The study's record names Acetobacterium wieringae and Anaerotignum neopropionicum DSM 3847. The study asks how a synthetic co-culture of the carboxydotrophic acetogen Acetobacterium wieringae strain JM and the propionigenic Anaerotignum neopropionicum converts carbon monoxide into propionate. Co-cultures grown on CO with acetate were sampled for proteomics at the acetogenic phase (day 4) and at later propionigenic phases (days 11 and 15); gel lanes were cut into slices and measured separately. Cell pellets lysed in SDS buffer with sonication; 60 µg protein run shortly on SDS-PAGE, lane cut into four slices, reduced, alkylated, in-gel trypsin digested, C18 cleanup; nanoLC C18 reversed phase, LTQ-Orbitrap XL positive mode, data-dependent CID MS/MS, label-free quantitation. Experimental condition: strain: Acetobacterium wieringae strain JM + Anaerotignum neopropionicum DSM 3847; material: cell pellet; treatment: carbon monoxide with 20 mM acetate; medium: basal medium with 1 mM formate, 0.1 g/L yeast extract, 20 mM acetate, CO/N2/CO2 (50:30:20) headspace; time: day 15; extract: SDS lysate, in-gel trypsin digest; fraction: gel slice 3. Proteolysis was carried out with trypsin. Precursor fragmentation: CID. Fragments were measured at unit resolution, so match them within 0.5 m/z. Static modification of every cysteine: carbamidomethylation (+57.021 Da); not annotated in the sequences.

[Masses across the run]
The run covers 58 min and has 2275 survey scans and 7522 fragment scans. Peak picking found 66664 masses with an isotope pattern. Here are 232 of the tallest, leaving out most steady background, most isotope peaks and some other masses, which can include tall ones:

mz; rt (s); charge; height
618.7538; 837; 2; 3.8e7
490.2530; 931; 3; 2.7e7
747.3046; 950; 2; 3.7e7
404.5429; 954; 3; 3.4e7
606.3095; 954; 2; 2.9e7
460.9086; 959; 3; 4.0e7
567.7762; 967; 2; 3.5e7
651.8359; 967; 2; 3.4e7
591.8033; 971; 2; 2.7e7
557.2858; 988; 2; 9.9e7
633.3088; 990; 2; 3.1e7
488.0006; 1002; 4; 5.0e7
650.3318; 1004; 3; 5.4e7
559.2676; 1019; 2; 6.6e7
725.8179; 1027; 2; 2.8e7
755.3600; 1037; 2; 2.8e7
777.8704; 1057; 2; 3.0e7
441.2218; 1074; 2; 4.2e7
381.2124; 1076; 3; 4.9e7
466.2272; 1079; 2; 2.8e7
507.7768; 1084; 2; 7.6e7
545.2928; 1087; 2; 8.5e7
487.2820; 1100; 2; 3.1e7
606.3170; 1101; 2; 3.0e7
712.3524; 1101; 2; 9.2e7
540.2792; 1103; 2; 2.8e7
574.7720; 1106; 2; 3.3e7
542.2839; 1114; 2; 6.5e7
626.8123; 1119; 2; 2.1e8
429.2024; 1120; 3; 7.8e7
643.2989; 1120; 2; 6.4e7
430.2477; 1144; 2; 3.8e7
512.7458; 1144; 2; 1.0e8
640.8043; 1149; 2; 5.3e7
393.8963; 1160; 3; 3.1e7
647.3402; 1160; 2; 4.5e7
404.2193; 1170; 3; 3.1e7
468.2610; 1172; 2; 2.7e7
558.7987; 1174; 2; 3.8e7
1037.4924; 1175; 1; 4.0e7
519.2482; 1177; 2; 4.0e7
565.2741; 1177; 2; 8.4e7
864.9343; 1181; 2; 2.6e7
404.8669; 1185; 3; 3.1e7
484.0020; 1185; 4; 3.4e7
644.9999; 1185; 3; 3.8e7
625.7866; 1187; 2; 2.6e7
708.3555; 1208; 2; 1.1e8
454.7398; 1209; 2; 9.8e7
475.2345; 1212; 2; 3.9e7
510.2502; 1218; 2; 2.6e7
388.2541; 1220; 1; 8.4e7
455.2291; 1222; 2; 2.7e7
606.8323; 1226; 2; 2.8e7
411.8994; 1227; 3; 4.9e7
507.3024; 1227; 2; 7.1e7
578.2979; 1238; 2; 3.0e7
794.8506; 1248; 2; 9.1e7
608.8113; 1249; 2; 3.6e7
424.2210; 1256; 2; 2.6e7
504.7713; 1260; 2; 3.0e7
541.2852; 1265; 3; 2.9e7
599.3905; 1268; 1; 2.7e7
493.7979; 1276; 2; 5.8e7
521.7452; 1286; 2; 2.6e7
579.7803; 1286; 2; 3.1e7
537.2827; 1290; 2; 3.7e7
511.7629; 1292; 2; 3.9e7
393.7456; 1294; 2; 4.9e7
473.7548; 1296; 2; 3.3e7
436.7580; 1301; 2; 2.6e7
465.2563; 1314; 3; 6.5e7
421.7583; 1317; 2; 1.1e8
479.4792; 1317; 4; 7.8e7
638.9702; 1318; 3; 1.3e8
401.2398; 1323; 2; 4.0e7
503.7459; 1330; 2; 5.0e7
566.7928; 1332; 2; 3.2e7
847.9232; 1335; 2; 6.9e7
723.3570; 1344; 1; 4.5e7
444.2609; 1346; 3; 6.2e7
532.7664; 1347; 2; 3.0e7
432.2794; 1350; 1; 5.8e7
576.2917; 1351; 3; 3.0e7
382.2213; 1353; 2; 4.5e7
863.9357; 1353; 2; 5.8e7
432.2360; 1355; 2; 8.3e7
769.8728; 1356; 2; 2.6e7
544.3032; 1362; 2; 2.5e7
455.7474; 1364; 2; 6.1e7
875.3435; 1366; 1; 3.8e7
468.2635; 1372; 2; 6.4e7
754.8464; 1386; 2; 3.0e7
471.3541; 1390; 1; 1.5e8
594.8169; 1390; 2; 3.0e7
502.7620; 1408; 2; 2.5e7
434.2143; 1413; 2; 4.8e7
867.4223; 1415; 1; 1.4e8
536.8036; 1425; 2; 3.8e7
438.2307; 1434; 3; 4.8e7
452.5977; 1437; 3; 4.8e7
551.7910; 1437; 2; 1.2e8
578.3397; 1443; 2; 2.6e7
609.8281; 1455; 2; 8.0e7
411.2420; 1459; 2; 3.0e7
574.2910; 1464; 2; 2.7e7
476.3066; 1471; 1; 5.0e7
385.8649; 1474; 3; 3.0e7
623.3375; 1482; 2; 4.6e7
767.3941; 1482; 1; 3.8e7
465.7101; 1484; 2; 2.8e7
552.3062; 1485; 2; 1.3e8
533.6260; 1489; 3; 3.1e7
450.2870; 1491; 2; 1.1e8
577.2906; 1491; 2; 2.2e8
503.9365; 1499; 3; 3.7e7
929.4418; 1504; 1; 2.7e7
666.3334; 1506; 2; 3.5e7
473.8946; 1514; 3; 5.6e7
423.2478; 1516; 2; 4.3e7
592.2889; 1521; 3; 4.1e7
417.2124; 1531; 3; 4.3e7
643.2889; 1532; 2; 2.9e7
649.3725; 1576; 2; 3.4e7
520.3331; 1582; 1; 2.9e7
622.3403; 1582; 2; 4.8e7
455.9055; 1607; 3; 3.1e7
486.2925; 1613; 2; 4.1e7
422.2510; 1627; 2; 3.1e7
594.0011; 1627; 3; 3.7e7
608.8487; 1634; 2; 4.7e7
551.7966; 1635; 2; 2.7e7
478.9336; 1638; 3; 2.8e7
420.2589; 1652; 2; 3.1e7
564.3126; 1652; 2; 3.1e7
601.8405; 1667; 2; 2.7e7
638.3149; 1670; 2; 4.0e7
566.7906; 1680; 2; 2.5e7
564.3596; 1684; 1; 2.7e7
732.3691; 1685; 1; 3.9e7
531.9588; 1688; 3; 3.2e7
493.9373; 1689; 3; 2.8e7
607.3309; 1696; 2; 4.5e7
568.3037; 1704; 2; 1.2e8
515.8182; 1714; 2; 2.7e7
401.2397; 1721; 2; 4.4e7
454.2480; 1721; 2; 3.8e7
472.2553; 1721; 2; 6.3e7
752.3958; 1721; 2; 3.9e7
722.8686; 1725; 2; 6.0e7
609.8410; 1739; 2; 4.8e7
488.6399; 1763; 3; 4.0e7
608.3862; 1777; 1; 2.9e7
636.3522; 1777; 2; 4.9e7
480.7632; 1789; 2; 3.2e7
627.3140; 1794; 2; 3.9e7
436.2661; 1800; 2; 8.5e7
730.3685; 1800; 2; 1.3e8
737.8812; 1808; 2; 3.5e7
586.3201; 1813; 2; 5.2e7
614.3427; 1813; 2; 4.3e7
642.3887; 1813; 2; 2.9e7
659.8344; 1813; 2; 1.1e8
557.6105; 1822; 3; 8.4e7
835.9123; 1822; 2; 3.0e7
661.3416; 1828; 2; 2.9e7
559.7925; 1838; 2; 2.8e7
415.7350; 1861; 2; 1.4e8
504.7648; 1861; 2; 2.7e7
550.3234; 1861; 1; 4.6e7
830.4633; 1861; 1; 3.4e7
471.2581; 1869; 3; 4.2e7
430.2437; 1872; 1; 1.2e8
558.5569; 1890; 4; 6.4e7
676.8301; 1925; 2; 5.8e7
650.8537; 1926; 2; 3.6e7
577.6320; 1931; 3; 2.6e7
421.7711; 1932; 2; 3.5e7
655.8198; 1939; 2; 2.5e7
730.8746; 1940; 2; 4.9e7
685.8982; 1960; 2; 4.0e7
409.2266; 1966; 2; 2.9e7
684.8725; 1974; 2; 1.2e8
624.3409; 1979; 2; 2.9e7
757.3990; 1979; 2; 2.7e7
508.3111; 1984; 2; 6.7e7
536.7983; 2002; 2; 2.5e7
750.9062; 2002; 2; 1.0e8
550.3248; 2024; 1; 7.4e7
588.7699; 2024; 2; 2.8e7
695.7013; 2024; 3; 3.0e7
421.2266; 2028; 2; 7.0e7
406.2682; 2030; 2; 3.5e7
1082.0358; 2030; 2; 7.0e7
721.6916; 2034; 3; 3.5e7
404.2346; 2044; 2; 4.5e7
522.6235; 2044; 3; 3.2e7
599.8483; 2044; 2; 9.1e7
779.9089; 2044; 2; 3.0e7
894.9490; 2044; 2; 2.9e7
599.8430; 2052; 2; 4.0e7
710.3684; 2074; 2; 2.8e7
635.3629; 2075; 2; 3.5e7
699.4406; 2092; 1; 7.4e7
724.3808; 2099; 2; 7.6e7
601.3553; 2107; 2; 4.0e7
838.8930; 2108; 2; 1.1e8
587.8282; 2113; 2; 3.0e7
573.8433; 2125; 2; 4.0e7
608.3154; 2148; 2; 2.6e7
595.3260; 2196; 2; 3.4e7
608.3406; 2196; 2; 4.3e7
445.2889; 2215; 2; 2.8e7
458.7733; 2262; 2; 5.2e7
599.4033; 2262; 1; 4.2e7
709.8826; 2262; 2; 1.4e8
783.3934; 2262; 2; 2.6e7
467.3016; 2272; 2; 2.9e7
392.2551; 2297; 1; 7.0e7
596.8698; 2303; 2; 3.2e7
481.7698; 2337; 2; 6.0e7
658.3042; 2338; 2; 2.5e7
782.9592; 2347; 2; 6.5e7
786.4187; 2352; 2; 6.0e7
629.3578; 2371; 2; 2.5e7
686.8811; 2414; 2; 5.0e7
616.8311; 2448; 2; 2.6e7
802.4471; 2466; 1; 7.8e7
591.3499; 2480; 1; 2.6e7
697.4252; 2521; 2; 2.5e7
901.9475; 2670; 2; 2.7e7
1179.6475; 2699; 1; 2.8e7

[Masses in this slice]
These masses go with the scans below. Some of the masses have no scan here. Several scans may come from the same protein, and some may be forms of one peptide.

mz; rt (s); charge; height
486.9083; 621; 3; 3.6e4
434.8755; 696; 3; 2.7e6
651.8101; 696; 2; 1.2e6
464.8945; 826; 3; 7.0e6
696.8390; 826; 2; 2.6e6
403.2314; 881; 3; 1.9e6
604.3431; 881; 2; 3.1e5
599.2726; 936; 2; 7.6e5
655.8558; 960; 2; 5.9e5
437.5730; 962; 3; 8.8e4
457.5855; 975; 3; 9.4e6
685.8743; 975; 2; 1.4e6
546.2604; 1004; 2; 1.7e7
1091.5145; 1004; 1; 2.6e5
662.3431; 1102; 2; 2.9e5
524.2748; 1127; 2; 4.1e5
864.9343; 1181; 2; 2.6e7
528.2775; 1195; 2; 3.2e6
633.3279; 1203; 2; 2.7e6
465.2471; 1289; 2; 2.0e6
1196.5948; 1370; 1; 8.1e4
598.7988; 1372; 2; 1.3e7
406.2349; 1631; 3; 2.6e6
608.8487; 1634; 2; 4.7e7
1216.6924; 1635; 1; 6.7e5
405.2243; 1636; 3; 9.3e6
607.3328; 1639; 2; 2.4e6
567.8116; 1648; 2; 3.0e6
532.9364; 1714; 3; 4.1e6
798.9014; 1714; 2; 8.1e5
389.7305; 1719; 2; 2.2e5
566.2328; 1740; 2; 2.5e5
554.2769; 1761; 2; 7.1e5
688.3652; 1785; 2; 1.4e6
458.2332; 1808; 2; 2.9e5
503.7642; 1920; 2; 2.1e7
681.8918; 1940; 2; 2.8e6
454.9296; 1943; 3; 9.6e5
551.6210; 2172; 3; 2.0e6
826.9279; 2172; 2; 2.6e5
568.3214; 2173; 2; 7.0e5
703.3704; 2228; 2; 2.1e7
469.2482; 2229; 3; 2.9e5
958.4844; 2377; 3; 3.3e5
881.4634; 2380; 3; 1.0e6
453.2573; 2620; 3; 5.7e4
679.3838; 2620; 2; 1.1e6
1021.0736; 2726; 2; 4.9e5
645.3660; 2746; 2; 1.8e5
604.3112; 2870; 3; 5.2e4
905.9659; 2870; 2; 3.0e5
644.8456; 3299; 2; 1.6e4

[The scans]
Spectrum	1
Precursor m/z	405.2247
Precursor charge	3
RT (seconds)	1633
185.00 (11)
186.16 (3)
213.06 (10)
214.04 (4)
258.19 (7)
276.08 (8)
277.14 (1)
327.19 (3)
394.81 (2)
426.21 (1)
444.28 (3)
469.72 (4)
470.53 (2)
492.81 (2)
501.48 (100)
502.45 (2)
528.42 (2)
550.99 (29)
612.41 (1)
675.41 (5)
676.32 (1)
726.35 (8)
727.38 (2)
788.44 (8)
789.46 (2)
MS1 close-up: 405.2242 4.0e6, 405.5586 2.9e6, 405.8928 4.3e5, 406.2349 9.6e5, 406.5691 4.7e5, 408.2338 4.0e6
What it could be: {"IVNVIFHDEK": "high"}
Fragment matches:
185.00 → a2
213.06 → b2
258.19 → y2-H2O
276.08 → y2
327.19 → b3
394.81 → y6++
444.28 → y7++
469.72 → b8++
501.48 → y8++
550.99 → y9++
675.41 → y5
676.32 → y5 isotope
788.44 → y6
789.46 → y6 isotope

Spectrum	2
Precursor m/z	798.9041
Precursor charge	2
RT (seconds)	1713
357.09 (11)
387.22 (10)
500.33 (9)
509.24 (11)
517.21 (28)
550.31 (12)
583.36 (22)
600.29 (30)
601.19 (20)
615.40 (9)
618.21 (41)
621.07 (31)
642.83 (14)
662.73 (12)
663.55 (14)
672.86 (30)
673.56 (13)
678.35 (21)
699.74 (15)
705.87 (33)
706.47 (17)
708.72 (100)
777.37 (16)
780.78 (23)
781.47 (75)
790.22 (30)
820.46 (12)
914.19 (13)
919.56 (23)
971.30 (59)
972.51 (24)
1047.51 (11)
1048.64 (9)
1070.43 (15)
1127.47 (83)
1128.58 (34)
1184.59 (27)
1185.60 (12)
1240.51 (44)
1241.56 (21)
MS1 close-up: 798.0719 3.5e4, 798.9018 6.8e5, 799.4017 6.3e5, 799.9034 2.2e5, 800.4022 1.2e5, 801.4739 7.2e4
What it could be: {"SVGIIGVGHVGAHCAY": "high"}
Fragment matches:
357.09 → b4
509.24 → b6-H2O
550.31 → y4
621.07 → y5
672.86 → b14++
678.35 → y6
705.87 → y14++
708.72 → b15++
777.37 → y7
820.46 → b9
914.19 → y8
919.56 → b10
971.30 → y9
1047.51 → b12
1048.64 → b12 isotope
1070.43 → y10
1127.47 → y11
1128.58 → y11 isotope
1184.59 → b13
1185.60 → b13 isotope
1240.51 → y12
1241.56 → y12 isotope

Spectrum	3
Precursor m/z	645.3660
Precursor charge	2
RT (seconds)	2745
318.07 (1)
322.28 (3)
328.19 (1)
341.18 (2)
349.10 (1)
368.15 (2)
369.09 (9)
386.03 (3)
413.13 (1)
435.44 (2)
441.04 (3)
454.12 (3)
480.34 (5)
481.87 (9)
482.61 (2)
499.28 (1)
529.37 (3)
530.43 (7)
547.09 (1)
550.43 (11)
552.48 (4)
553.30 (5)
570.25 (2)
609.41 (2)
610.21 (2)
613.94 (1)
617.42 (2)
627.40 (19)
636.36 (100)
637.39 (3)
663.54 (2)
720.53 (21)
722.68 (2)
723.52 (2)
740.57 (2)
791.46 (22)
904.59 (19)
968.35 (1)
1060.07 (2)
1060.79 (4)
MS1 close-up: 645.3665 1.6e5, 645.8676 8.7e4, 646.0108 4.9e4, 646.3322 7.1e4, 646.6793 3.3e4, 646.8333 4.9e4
What it could be: {"QTGVIAGLDIFR": "high"}
Fragment matches:
322.28 → y2
435.44 → y3
550.43 → y4
552.48 → b6-H2O
553.30 → b6-NH3
609.41 → b7-H2O
627.40 → b7
636.36 → prec-H2O++
663.54 → y5
720.53 → y6
723.52 → b8-NH3
740.57 → b8
791.46 → y7
904.59 → y8
1060.79 → y10

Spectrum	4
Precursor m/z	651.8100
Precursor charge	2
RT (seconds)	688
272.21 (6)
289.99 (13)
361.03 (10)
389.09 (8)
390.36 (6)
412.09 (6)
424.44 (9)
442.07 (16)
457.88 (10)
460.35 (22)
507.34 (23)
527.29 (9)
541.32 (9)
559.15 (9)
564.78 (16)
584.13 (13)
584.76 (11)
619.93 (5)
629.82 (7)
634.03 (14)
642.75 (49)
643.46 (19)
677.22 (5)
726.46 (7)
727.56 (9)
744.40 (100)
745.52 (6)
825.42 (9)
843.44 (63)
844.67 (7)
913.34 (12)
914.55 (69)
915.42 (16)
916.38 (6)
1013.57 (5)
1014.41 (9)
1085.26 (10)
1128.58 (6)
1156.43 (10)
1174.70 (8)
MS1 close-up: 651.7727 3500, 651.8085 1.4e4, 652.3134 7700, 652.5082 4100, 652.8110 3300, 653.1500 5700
What it could be: {"SSDVAVCGHTAAK": "high"}
Fragment matches:
289.99 → b3
361.03 → a4
389.09 → b4
390.36 → y4
442.07 → b5-H2O
457.88 → y9++
460.35 → b5
507.34 → y10++
527.29 → y5
541.32 → b6-H2O
559.15 → b6
564.78 → y11++
584.13 → y6
642.75 → prec-H2O++
726.46 → y7-H2O
744.40 → y7
745.52 → y7 isotope
825.42 → y8-H2O
843.44 → y8
913.34 → b9
914.55 → y9
915.42 → y9 isotope
1013.57 → y10
1014.41 → b10
1085.26 → b11
1156.43 → b12

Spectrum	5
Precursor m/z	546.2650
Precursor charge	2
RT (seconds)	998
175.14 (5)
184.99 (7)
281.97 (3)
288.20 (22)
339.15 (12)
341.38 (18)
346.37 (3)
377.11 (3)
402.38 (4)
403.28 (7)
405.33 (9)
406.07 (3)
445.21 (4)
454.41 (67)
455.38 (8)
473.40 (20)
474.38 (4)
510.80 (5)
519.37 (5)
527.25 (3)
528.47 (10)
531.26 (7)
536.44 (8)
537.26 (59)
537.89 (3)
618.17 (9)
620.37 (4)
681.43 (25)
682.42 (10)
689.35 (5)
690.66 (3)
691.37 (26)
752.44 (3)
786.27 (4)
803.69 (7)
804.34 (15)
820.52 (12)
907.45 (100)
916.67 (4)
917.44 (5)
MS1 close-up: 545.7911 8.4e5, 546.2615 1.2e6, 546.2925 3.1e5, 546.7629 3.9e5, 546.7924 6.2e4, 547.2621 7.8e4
What it could be: {"AISECQDLR": "high"}
Fragment matches:
175.14 → y1
288.20 → y2
346.37 → y5++
403.28 → y3
454.41 → y7++
510.80 → y8++
531.26 → y4
537.26 → prec-H2O++
689.35 → b6
691.37 → y5
786.27 → b7-H2O
804.34 → b7
820.52 → y6
907.45 → y7
917.44 → b8

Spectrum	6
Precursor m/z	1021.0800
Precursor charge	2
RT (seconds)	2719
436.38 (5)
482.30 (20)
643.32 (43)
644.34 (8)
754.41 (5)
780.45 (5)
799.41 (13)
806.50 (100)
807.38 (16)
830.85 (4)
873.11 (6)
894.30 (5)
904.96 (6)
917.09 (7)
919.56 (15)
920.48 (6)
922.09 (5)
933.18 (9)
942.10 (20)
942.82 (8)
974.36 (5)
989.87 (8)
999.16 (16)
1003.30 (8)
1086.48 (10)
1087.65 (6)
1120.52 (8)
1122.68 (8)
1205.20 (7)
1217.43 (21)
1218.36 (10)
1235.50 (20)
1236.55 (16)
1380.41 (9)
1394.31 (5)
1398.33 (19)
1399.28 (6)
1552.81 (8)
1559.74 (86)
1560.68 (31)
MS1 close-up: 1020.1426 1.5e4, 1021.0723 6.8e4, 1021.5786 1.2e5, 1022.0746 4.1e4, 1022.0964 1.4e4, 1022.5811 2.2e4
What it could be: {"SAPLIPITETVIYPGISNR": "fairly high"}
Fragment matches:
482.30 → b5
643.32 → y6
644.34 → y6 isotope
780.45 → y14++
806.50 → y7
807.38 → y7 isotope
919.56 → y8
920.48 → y8 isotope
933.18 → y17-H2O++
942.10 → y17++
1122.68 → b11
1235.50 → b12
1236.55 → b12 isotope
1552.81 → b15
1559.74 → y14
1560.68 → y14 isotope

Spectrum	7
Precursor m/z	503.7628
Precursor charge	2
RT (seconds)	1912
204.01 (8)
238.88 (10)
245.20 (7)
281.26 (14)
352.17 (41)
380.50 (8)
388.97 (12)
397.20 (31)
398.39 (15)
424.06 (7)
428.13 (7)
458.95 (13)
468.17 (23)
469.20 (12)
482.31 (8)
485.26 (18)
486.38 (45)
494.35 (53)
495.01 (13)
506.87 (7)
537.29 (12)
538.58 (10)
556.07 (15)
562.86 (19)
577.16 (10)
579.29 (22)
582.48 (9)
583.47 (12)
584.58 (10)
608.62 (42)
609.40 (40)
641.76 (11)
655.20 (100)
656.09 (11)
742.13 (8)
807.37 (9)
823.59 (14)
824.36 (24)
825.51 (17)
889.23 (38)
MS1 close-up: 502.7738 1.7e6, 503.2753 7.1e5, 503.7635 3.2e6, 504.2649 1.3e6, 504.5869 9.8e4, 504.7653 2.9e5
What it could be: {"AVEQQVSFV": "fairly high"}
Fragment matches:
352.17 → y3
428.13 → b4
494.35 → prec-H2O++
556.07 → b5
579.29 → y5
655.20 → b6
656.09 → b6 isotope
742.13 → b7
889.23 → b8

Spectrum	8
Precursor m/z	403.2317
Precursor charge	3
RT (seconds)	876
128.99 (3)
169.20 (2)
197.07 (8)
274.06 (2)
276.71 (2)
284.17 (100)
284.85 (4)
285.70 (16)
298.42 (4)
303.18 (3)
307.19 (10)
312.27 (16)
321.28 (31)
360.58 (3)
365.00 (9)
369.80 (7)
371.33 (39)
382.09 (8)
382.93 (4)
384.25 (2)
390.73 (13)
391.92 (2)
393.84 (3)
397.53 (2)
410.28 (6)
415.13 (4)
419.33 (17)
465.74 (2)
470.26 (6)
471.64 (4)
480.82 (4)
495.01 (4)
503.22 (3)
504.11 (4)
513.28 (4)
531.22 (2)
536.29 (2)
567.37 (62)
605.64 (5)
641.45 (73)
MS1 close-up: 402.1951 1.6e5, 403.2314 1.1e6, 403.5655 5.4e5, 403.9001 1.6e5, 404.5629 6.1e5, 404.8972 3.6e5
What it could be: {"AKGESPAPVPVR": "high"}
Fragment matches:
274.06 → y2
284.17 → y5++
285.70 → b6++
312.27 → b7-H2O++
321.28 → b7++
369.80 → b8++
371.33 → y3
419.33 → b9++
470.26 → y4
567.37 → y5
641.45 → b7

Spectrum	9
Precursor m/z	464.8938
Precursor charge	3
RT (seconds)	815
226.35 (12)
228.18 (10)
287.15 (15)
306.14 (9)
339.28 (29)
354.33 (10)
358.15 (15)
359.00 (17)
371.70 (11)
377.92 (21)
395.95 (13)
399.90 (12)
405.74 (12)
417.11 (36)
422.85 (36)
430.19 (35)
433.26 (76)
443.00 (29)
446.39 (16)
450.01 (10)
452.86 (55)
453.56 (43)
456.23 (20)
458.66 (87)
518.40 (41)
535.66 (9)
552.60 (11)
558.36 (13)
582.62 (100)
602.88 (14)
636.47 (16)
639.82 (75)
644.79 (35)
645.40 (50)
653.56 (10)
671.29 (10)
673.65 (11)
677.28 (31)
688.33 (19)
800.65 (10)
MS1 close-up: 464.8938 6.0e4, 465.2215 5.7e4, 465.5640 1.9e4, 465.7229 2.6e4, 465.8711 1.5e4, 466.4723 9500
What it could be: {"NDQMARPAYQAK": "high"}
Fragment matches:
339.28 → y6++
358.15 → b3
359.00 → b6++
417.11 → y7++
443.00 → b8++
452.86 → y8++
518.40 → y9++
582.62 → y10++
639.82 → y11++
677.28 → y6

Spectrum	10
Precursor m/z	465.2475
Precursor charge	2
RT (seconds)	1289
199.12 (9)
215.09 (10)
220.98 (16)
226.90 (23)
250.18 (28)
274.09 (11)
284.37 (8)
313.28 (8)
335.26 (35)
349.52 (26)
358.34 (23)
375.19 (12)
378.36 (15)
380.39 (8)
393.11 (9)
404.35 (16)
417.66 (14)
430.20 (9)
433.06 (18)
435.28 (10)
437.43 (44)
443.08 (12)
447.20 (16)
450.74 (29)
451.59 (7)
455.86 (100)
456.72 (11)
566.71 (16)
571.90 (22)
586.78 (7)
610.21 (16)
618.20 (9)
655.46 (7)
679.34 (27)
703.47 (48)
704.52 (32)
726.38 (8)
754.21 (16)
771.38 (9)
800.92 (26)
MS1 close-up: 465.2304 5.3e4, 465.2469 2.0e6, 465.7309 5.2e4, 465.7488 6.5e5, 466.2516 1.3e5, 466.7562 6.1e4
What it could be: {"LLMENPGR": "very low"}
Fragment matches:
199.12 → a2
226.90 → b2
443.08 → y4
455.86 → prec-H2O++
703.47 → y6

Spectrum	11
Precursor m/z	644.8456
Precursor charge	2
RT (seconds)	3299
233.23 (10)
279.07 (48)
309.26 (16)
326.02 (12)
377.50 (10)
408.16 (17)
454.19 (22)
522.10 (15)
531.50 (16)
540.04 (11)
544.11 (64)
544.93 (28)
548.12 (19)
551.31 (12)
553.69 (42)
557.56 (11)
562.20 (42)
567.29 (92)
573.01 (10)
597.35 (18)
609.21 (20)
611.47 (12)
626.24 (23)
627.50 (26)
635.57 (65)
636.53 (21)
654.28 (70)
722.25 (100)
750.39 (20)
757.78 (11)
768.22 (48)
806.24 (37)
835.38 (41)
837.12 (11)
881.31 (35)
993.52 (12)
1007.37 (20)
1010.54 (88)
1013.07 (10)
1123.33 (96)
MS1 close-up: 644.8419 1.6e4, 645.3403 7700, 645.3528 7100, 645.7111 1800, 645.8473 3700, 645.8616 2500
What it could be: {"DLPQLSNLELF": "high"}
Fragment matches:
279.07 → y2
326.02 → b3
408.16 → y3
454.19 → b4
567.29 → b5
626.24 → a6
635.57 → prec-H2O++
654.28 → b6
722.25 → y6
750.39 → b7-H2O
768.22 → b7
835.38 → y7
881.31 → b8
993.52 → b9-NH3
1010.54 → b9

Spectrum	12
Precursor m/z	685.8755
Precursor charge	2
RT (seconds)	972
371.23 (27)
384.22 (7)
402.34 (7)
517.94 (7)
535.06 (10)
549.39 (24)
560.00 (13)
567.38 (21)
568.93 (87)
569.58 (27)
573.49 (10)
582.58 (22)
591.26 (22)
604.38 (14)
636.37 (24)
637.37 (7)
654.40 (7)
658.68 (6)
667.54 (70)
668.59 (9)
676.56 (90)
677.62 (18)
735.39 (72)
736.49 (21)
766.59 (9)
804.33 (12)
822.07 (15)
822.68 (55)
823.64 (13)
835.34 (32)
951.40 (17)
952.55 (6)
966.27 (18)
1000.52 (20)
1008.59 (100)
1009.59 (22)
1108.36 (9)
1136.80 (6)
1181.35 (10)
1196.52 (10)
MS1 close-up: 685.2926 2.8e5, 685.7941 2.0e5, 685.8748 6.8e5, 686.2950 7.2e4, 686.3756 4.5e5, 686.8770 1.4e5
Compared with scan 8, the neutral mass is about 163.06 Da heavier. Recurring here: that scan's y3 and y5. Shifted by that mass: scan 8's b7 to 804.33 (b8 here).
What it could be: {"YAKGESPAPVPVR": "high"}
Fragment matches:
371.23 → y3
402.34 → b4-H2O
549.39 → b5 or y5-H2O
560.00 → y11-H2O++
567.38 → y5
568.93 → y11++
604.38 → y12++
636.37 → b6
637.37 → b6 isotope
676.56 → prec-H2O++
735.39 → y7
736.49 → y7 isotope
804.33 → b8
822.68 → y8
823.64 → y8 isotope
951.40 → y9
952.55 → y9 isotope
1000.52 → b10
1008.59 → y10
1009.59 → y10 isotope
1136.80 → y11
1196.52 → b12

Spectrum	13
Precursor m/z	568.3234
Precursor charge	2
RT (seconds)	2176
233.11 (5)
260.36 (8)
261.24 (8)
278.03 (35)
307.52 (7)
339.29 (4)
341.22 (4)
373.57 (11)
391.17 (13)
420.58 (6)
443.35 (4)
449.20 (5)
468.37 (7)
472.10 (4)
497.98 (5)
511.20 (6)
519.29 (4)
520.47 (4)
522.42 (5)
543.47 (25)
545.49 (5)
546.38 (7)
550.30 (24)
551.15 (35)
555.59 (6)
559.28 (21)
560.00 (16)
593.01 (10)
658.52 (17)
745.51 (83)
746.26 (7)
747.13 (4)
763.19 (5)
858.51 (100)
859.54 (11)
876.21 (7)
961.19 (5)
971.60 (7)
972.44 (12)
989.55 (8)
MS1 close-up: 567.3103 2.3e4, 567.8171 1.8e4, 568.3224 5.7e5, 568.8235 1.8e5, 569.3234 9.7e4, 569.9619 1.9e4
What it could be: {"YNLSDGILIK": "high"}
Fragment matches:
260.36 → y2
261.24 → b2-NH3
278.03 → b2
373.57 → y7++ or y3
391.17 → b3
468.37 → y4-H2O
543.47 → y5
559.28 → prec-H2O++
593.01 → b5
658.52 → y6
745.51 → y7
763.19 → b7
858.51 → y8
859.54 → y8 isotope
971.60 → b9-H2O
972.44 → y9 or b9-NH3
989.55 → b9

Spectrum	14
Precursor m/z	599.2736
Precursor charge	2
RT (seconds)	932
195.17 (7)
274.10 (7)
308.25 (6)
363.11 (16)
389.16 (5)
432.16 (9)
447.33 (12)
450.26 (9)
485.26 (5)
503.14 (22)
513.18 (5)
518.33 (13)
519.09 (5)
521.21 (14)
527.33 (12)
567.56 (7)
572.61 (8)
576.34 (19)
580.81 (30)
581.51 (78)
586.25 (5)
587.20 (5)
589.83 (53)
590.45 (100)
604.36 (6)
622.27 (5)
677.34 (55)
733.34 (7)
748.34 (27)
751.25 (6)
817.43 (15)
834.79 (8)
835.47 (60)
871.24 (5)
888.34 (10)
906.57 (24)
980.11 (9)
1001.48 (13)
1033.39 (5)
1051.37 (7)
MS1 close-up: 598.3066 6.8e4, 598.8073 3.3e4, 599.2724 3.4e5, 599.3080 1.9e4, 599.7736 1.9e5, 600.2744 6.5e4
What it could be: {"GSFASATENDAK": "high"}
Fragment matches:
274.10 → b3-H2O
363.11 → b4
432.16 → b5-H2O
447.33 → y4
450.26 → b5
503.14 → b6-H2O
518.33 → y10-H2O++
521.21 → b6
527.33 → y10++
576.34 → y5
590.45 → prec-H2O++
604.36 → b7-H2O
622.27 → b7
677.34 → y6
733.34 → b8-H2O
748.34 → y7
751.25 → b8
817.43 → y8-H2O
835.47 → y8
888.34 → y9-H2O
906.57 → y9
1033.39 → b11-H2O
1051.37 → b11

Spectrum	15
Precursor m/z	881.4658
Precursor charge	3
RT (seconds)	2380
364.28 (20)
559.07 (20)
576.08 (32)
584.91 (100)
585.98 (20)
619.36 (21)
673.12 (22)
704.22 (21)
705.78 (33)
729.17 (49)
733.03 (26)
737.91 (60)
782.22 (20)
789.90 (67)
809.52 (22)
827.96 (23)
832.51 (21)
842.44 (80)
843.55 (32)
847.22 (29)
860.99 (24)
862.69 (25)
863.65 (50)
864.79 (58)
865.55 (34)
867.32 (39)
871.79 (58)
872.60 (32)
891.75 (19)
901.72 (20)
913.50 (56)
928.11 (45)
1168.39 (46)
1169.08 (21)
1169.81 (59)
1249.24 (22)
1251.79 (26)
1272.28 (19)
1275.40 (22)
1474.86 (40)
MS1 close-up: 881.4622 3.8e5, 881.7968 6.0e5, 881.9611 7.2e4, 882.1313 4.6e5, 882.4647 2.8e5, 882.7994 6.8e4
What it could be: {"SIIEDVLKEM[Oxidation]TGAAPASAPAASAAGAVK": "low"}
Fragment matches:
584.91 → y14++
737.91 → b14++
842.44 → y10
843.55 → y10 isotope
913.50 → y11
1168.39 → y14
1275.40 → b11
1474.86 → b14

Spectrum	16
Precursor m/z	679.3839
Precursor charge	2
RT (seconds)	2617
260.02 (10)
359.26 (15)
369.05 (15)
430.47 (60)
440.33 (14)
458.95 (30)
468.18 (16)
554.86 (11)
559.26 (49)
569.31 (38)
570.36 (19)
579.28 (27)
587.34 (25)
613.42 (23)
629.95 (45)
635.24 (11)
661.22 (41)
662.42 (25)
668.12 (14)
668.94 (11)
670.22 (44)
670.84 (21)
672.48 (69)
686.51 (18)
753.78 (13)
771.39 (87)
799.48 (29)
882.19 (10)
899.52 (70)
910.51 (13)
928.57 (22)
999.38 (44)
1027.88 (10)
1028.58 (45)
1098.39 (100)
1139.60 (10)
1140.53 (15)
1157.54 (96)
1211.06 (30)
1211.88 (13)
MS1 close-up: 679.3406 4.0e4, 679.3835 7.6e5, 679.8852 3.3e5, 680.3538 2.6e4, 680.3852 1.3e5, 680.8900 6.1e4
What it could be: {"VTEEQVIEAVIK": "high"}
Fragment matches:
260.02 → y2
359.26 → y3
430.47 → y4
458.95 → b4
559.26 → y5
569.31 → b5-H2O
579.28 → y10++
587.34 → b5
629.95 → y11++
670.22 → prec-H2O++
672.48 → y6
686.51 → b6
771.39 → y7
799.48 → b7
899.52 → y8
910.51 → b8-H2O
928.57 → b8
999.38 → b9
1028.58 → y9
1098.39 → b10
1139.60 → y10-H2O
1140.53 → y10-NH3
1157.54 → y10

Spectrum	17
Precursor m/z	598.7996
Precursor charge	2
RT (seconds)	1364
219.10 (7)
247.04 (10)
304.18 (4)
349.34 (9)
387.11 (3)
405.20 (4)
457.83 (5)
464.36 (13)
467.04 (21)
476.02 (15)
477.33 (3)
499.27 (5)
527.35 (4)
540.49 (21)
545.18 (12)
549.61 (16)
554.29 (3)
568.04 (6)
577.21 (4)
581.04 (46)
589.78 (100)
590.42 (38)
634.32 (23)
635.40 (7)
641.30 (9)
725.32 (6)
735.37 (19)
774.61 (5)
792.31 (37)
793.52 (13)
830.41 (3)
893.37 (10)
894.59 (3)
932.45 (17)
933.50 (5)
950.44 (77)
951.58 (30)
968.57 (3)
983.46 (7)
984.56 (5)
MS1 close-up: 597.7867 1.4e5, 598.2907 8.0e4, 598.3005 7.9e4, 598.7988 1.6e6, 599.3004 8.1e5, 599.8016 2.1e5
What it could be: {"VFGTGTGLDSSR": "high"}
Fragment matches:
219.10 → a2
247.04 → b2
304.18 → b3
349.34 → y3
387.11 → b4-H2O
405.20 → b4
464.36 → y4
476.02 → y10++
540.49 → y11-H2O++
545.18 → b6-H2O
549.61 → y11++
577.21 → y5
589.78 → prec-H2O++
634.32 → y6
635.40 → y6 isotope
735.37 → y7
792.31 → y8
830.41 → b9-H2O
893.37 → y9
932.45 → y10-H2O
950.44 → y10
951.58 → y10 isotope

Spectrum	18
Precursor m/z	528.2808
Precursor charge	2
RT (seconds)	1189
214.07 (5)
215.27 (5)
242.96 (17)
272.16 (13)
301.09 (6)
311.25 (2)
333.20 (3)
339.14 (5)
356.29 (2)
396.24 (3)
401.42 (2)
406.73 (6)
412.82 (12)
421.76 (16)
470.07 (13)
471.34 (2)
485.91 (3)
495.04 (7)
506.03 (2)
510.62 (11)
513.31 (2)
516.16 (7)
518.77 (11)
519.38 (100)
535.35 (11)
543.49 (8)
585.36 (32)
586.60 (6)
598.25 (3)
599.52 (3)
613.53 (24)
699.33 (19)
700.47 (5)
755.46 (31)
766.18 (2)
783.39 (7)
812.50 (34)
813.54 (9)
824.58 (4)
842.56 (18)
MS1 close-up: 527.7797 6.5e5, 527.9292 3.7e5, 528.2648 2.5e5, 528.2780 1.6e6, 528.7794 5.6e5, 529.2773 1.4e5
What it could be: {"IEINPSEPR picked at isotope +1": "high"}
Fragment matches:
215.27 → a2
242.96 → b2
272.16 → y2
356.29 → b3
406.73 → y7++
470.07 → b4
518.77 → prec-H2O++
585.36 → y5
699.33 → y6
700.47 → y6 isotope
783.39 → b7
812.50 → y7
813.54 → y7 isotope

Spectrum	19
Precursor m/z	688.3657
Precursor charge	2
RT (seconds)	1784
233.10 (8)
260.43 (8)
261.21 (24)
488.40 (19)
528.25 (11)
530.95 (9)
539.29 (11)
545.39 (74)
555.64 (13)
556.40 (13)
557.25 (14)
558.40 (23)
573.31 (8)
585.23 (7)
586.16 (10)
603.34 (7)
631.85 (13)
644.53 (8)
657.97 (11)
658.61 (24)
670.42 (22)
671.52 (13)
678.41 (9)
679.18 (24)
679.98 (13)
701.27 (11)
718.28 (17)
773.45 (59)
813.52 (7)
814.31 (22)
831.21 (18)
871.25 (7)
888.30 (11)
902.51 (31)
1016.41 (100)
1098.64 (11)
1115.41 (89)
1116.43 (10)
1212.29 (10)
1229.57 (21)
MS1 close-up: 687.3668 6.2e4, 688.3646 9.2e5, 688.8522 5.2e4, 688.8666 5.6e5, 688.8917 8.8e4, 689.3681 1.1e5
What it could be: {"IFVNEDIGNNIK": "high"}
Fragment matches:
233.10 → a2
260.43 → y2
261.21 → b2
488.40 → y4
528.25 → y5-NH3
545.39 → y5
558.40 → y10++
585.23 → b5-H2O
586.16 → b5-NH3
603.34 → b5
631.85 → y11++
658.61 → y6
679.18 → prec-H2O++
701.27 → b6-NH3
718.28 → b6
773.45 → y7
813.52 → b7-H2O
814.31 → b7-NH3
831.21 → b7
871.25 → b8-NH3
888.30 → b8
902.51 → y8
1016.41 → y9
1098.64 → b10-H2O or y10-NH3
1115.41 → y10
1229.57 → b11

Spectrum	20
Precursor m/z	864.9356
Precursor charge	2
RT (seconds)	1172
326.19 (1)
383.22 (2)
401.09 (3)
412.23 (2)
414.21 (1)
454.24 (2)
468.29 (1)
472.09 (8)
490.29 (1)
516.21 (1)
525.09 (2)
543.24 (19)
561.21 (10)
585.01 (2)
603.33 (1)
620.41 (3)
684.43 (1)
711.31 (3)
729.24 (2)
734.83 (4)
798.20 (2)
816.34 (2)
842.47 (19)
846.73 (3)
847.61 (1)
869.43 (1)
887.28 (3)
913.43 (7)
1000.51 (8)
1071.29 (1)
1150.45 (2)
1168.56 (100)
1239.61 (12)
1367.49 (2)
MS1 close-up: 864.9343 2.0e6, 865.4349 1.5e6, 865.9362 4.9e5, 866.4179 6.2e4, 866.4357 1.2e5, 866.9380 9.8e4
What it could be: {"EMTGAAPASAPAASAAGAVK": "high"}
Fragment matches:
401.09 → b4-H2O
472.09 → b5-H2O
516.21 → y6
543.24 → b6-H2O
561.21 → b6
585.01 → y14++
603.33 → y7
620.41 → y15++
711.31 → b8-H2O
729.24 → b8
734.83 → y18++
816.34 → b9
842.47 → y10
887.28 → b10
913.43 → y11
1000.51 → y12
1168.56 → y14
1239.61 → y15

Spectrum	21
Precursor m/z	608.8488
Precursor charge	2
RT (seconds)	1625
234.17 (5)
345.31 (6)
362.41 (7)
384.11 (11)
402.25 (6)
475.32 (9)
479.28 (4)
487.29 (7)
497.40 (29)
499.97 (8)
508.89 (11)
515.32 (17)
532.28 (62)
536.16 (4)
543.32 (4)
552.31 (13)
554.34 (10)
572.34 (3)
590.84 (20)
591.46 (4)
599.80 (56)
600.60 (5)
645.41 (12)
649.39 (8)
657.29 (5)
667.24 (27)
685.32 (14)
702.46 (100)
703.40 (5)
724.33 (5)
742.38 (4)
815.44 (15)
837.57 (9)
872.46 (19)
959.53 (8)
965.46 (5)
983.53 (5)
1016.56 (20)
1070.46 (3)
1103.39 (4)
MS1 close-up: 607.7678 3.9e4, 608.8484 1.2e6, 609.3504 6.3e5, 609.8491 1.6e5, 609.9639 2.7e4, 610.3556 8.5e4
What it could be: {"LSGSGIGIGLQSK": "high"}
Fragment matches:
234.17 → y2
362.41 → y3
384.11 → b5-H2O
402.25 → b5
475.32 → y4
487.29 → a6
497.40 → b6-H2O
508.89 → y11++
515.32 → b6
532.28 → y5
543.32 → y12-H2O++
552.31 → y12++
554.34 → b7-H2O
572.34 → b7
599.80 → prec-H2O++
645.41 → y6
685.32 → b8
702.46 → y7
703.40 → y7 isotope
724.33 → b9-H2O
742.38 → b9
815.44 → y8
837.57 → b10-H2O
872.46 → y9
959.53 → y10
965.46 → b11-H2O
983.53 → b11
1016.56 → y11
1070.46 → b12

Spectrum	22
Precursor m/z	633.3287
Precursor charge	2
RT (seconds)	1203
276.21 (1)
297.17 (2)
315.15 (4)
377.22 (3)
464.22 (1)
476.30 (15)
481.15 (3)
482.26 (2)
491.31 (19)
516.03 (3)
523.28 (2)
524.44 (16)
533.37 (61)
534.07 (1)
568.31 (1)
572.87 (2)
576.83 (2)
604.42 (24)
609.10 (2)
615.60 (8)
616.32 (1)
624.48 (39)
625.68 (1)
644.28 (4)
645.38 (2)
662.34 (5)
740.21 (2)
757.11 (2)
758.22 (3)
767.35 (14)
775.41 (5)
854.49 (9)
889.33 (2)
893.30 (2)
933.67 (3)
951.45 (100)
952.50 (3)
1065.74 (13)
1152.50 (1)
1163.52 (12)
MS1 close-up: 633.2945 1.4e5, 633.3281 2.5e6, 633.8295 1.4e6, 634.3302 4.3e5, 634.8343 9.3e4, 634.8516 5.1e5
What it could be: {"LSNPSYINTTR": "high"}
Fragment matches:
276.21 → y2
297.17 → b3-H2O
315.15 → b3
377.22 → y3
476.30 → y8++
481.15 → b5-H2O
491.31 → y4
524.44 → y9-H2O++
533.37 → y9++
576.83 → y10++
604.42 → y5
624.48 → prec-H2O++
644.28 → b6-H2O
662.34 → b6
767.35 → y6
775.41 → b7
854.49 → y7
951.45 → y8
952.50 → y8 isotope
1065.74 → y9

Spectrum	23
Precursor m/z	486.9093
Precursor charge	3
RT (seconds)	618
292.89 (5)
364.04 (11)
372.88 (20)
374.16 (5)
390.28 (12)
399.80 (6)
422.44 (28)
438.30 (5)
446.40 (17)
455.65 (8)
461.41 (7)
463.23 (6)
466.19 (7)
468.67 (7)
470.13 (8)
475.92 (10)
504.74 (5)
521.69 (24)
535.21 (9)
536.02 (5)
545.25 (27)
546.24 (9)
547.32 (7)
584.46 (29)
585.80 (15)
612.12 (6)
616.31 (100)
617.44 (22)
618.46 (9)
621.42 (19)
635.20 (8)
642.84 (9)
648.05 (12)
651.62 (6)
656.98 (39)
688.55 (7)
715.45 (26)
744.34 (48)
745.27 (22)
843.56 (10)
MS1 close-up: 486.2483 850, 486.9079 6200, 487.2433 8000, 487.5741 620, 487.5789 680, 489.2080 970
Against scan 4, the neutral mass is about 156.10 Da heavier. The peaks in common include that scan's y4, y6, y7 and y8. Moved by the same mass: scan 4's b3 to 446.40 (b4 here), b4 to 545.25 (b5 here), b5 to 616.31 (b6 here), b6 to 715.45 (b7 here).
What it could be: {"RSSDVAVCGHTAAK": "high"}
Fragment matches:
292.89 → y6++
372.88 → y7++
390.28 → y4
422.44 → y8++
446.40 → b4
535.21 → b10++
545.25 → b5
546.24 → b5 isotope
584.46 → y6
585.80 → b11++
616.31 → b6
617.44 → b6 isotope
621.42 → b12++
648.05 → b13-H2O++
656.98 → b13++
715.45 → b7
744.34 → y7
745.27 → y7 isotope
843.56 → y8

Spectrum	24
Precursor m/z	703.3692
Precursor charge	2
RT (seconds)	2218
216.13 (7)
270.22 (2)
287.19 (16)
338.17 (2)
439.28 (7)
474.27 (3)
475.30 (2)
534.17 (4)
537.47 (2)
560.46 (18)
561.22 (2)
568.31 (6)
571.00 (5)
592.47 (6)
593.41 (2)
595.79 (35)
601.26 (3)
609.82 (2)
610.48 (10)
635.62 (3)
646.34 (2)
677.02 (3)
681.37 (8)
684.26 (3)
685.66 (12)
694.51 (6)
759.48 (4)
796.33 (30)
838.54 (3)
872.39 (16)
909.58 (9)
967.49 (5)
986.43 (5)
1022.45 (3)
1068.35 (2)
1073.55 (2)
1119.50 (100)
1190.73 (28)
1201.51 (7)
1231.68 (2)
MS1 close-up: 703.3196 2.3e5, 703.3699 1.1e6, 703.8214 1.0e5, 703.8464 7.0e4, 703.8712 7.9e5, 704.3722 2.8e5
What it could be: {"SQAPLIDLETYR": "high"}
Fragment matches:
216.13 → b2
270.22 → b3-NH3
287.19 → b3
338.17 → y2
439.28 → y3
560.46 → y9++
568.31 → y4
592.47 → b6-H2O
595.79 → y10++
610.48 → b6
681.37 → y5
694.51 → prec-H2O++
796.33 → y6
838.54 → b8
909.58 → y7
967.49 → b9
1022.45 → y8
1119.50 → y9
1190.73 → y10
1231.68 → b11

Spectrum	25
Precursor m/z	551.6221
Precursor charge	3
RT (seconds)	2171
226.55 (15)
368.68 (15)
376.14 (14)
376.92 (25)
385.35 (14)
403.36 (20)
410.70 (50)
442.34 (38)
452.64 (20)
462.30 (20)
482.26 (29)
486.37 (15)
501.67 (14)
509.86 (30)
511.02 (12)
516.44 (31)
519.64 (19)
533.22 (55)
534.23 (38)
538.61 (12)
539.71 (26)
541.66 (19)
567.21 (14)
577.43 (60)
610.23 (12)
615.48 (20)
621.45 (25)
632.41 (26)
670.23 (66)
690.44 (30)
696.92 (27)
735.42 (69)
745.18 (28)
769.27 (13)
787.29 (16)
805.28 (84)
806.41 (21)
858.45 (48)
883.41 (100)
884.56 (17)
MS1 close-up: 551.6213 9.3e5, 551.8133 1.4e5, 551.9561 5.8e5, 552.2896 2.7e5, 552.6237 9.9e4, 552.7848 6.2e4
What it could be: {"ASHLVIGGIDLDDEAK": "fairly high"}
Fragment matches:
403.36 → y7++
462.30 → y4
482.26 → b10++
577.43 → y5
621.45 → b6
690.44 → y6
735.42 → b8
745.18 → b15-H2O++
805.28 → y7
806.41 → y7 isotope

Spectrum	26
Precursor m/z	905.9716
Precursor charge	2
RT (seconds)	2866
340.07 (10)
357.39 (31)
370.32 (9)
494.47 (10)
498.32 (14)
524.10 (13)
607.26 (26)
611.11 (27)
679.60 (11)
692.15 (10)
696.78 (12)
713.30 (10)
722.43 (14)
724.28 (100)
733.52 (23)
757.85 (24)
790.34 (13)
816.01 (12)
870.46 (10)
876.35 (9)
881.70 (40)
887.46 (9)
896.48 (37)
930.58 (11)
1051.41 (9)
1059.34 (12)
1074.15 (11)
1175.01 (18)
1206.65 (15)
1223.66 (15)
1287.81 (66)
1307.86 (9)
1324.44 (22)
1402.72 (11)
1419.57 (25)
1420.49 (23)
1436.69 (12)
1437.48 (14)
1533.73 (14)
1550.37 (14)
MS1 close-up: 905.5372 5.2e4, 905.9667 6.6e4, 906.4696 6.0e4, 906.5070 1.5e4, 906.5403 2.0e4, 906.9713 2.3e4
What it could be: {"YFNVLDENLDTIINK": "high"}
Fragment matches:
524.10 → b4
724.28 → a6
896.48 → prec-H2O++
930.58 → y8
1059.34 → y9
1223.66 → b10
1287.81 → y11
1324.44 → b11
1419.57 → b12-H2O
1437.48 → b12
1533.73 → b13-NH3

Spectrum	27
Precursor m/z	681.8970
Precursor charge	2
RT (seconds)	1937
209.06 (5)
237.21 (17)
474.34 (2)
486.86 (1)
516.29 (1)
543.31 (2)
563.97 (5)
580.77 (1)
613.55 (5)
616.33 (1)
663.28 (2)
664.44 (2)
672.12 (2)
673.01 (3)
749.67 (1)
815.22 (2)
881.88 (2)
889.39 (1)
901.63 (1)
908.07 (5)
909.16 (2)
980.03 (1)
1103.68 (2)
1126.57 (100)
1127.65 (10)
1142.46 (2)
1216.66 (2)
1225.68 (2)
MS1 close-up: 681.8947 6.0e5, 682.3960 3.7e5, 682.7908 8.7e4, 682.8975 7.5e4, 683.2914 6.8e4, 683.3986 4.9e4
What it could be: {"HVPQNAIETLIK": "fairly high"}
Fragment matches:
209.06 → a2
237.21 → b2
474.34 → y4
563.97 → y10++
613.55 → y11++
673.01 → prec-H2O++
1126.57 → y10
1127.65 → y10 isotope
1216.66 → b11
1225.68 → y11

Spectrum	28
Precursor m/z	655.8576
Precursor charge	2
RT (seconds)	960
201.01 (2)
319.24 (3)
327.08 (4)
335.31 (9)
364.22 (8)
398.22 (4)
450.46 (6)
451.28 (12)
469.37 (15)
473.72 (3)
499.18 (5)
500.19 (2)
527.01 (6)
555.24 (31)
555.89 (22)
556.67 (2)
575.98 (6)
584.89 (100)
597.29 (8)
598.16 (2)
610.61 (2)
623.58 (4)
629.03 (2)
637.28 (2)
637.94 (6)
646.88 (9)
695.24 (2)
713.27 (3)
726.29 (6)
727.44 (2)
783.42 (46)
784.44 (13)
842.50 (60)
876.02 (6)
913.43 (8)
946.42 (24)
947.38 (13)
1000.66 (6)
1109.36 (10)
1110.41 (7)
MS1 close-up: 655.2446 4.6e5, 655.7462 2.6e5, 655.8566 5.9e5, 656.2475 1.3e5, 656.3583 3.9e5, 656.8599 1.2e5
Relative to scan 20, this peptide measures about 418.16 Da lighter. The peaks in common include that scan's y10, y11, y12 and y14++. Shifted by that mass: that scan's b9 to 398.22 (b5 here), b10 to 469.37 (b6 here).
What it could be: {"AAPASAPAASAAGAVK": "fairly high"}
Fragment matches:
364.22 → y9-H2O++
398.22 → b5
451.28 → b6-H2O
469.37 → b6
584.89 → y14++
637.28 → b8
646.88 → prec-H2O++
842.50 → y10
913.43 → y11
1000.66 → y12

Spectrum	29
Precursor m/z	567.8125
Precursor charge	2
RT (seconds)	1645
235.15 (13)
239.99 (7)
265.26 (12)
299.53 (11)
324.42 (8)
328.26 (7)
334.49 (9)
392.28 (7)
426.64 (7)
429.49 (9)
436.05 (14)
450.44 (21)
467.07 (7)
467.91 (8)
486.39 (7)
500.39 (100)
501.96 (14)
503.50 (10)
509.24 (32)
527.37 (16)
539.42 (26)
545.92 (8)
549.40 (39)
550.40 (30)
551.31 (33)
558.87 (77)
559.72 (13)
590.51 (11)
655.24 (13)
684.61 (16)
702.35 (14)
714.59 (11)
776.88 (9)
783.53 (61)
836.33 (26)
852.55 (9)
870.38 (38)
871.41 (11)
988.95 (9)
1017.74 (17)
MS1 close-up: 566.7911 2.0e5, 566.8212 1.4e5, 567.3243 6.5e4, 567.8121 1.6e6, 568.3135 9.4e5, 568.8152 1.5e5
Relative to scan 7, the neutral mass is about 128.10 Da heavier. Moved by the same mass: scan 7's b5 to 684.61 (b6 here), b6 to 783.53 (b7 here), b7 to 870.38 (b8 here), b8 to 1017.74 (b9 here).
What it could be: {"KAVEQQVSFV": "high"}
Fragment matches:
265.26 → y2
299.53 → b3
392.28 → b7++
436.05 → b8++
509.24 → b9++
539.42 → b5-NH3
558.87 → prec-H2O++
684.61 → b6
783.53 → b7
836.33 → y7
852.55 → b8-H2O
870.38 → b8
871.41 → b8 isotope
1017.74 → b9

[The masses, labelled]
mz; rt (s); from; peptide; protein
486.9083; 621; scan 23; RSSDVAVCGHTAAK; pduD
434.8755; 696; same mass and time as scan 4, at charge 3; SSDVAVCGHTAAK; pduD
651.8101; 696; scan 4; SSDVAVCGHTAAK; pduD
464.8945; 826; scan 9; NDQMARPAYQAK; pduD
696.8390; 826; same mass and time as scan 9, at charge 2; NDQMARPAYQAK; pduD
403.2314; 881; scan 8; AKGESPAPVPVR; pduD
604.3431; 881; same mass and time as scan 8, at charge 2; AKGESPAPVPVR; pduD
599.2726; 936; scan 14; GSFASATENDAK; flgK
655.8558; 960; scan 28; AAPASAPAASAAGAVK; pduD
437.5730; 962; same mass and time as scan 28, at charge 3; AAPASAPAASAAGAVK; pduD
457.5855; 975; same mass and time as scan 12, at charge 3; YAKGESPAPVPVR; pduD
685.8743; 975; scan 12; YAKGESPAPVPVR; pduD
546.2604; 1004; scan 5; AISECQDLR; ldhB
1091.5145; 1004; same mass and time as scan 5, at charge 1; AISECQDLR; ldhB
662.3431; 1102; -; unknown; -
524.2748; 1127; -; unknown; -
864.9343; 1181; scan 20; EMTGAAPASAPAASAAGAVK; pduD
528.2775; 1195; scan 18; IEINPSEPR picked at isotope +1; Stage 0 sporulation protein A homolog (A0A136WIW8)
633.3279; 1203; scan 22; LSNPSYINTTR; flgK
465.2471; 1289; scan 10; LLMENPGR (only a guess); Stage 0 sporulation protein A homolog (A0A136WIW8), if the peptide is right
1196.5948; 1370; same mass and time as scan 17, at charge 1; VFGTGTGLDSSR; ldhB
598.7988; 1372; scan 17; VFGTGTGLDSSR; ldhB
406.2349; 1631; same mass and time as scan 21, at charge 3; LSGSGIGIGLQSK; pduD
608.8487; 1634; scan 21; LSGSGIGIGLQSK; pduD
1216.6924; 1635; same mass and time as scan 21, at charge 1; LSGSGIGIGLQSK; pduD
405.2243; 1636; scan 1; IVNVIFHDEK; ldhB
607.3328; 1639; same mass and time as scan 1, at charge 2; IVNVIFHDEK; ldhB
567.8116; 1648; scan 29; KAVEQQVSFV; pduD
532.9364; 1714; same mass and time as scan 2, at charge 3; SVGIIGVGHVGAHCAY; ldhB
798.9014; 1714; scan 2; SVGIIGVGHVGAHCAY; ldhB
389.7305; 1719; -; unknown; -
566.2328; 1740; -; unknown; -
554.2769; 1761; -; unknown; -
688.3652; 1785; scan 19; IFVNEDIGNNIK; Lon protease (A0A1F2PH50)
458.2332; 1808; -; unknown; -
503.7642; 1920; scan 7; AVEQQVSFV; pduD
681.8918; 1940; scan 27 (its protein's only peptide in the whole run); HVPQNAIETLIK; 2-oxoacid ferredoxin oxidoreductase (A0A5D0WIY4) (rests on one peptide)
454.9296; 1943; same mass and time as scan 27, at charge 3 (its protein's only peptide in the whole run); HVPQNAIETLIK; 2-oxoacid ferredoxin oxidoreductase (A0A5D0WIY4) (rests on one peptide)
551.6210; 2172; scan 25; ASHLVIGGIDLDDEAK; Stage 0 sporulation protein A homolog (A0A136WIW8)
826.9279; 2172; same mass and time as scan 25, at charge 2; ASHLVIGGIDLDDEAK; Stage 0 sporulation protein A homolog (A0A136WIW8)
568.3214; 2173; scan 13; YNLSDGILIK; nadC
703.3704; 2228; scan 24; SQAPLIDLETYR; pduD
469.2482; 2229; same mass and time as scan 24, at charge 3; SQAPLIDLETYR; pduD
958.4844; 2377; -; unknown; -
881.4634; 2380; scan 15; SIIEDVLKEM[Oxidation]TGAAPASAPAASAAGAVK (uncertain); pduD, if the peptide is right
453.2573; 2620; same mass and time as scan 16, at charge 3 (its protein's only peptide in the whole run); VTEEQVIEAVIK; (2Fe-2S)-binding protein (A0A5D0WMG6) (rests on one peptide)
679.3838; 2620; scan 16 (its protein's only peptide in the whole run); VTEEQVIEAVIK; (2Fe-2S)-binding protein (A0A5D0WMG6) (rests on one peptide)
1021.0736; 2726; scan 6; SAPLIPITETVIYPGISNR; Lon protease (A0A1F2PH50)
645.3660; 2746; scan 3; QTGVIAGLDIFR; nadC
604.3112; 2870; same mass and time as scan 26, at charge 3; YFNVLDENLDTIINK; flgK
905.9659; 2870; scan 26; YFNVLDENLDTIINK; flgK
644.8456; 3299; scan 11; DLPQLSNLELF; pduD

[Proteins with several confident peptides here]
- Scans 1, 2, 5 and 17: 4 peptides of L-lactate dehydrogenase (ldhB, A0A136WI16, Anaerotignum neopropionicum). These scans cover residues 5-20, 41-49, 140-151 and 239-248 of its 313 residues.
- Scans 3 and 13: 2 peptides of Probable nicotinate-nucleotide pyrophosphorylase [carboxylating] (nadC, A0A136WEJ9, Anaerotignum neopropionicum). These scans cover residues 48-59 and 160-169 of its 285 residues.
- Scans 4, 7, 8, 9, 11, 12, 20, 21, 23, 24, 28 and 29: 12 peptides of Propanediol dehydratase medium subunit (pduD, A0A1F2PFP7, Acetobacterium wieringae). These scans cover residues 18-37, 99-125, 134-156, 165-189 and 206-215 of its 215 residues. Scan 15 may belong here too.
- Scans 6 and 19: 2 peptides of Lon protease (lon1_1, A0A1F2PH50, Acetobacterium wieringae). These scans cover residues 8-38 of its 795 residues.
- Scans 14, 22 and 26: 3 peptides of Flagellar hook-associated protein 1 (flgK, A0A5D0WP00, Acetobacterium wieringae). These scans cover residues 313-324, 396-406 and 517-531 of its 534 residues.
- Scans 18 and 25: 2 peptides of Stage 0 sporulation protein A homolog (srrA_1, A0A136WIW8, Anaerotignum neopropionicum). These scans cover residues 129-144 and 206-214 of its 232 residues. Scan 10 may belong here too.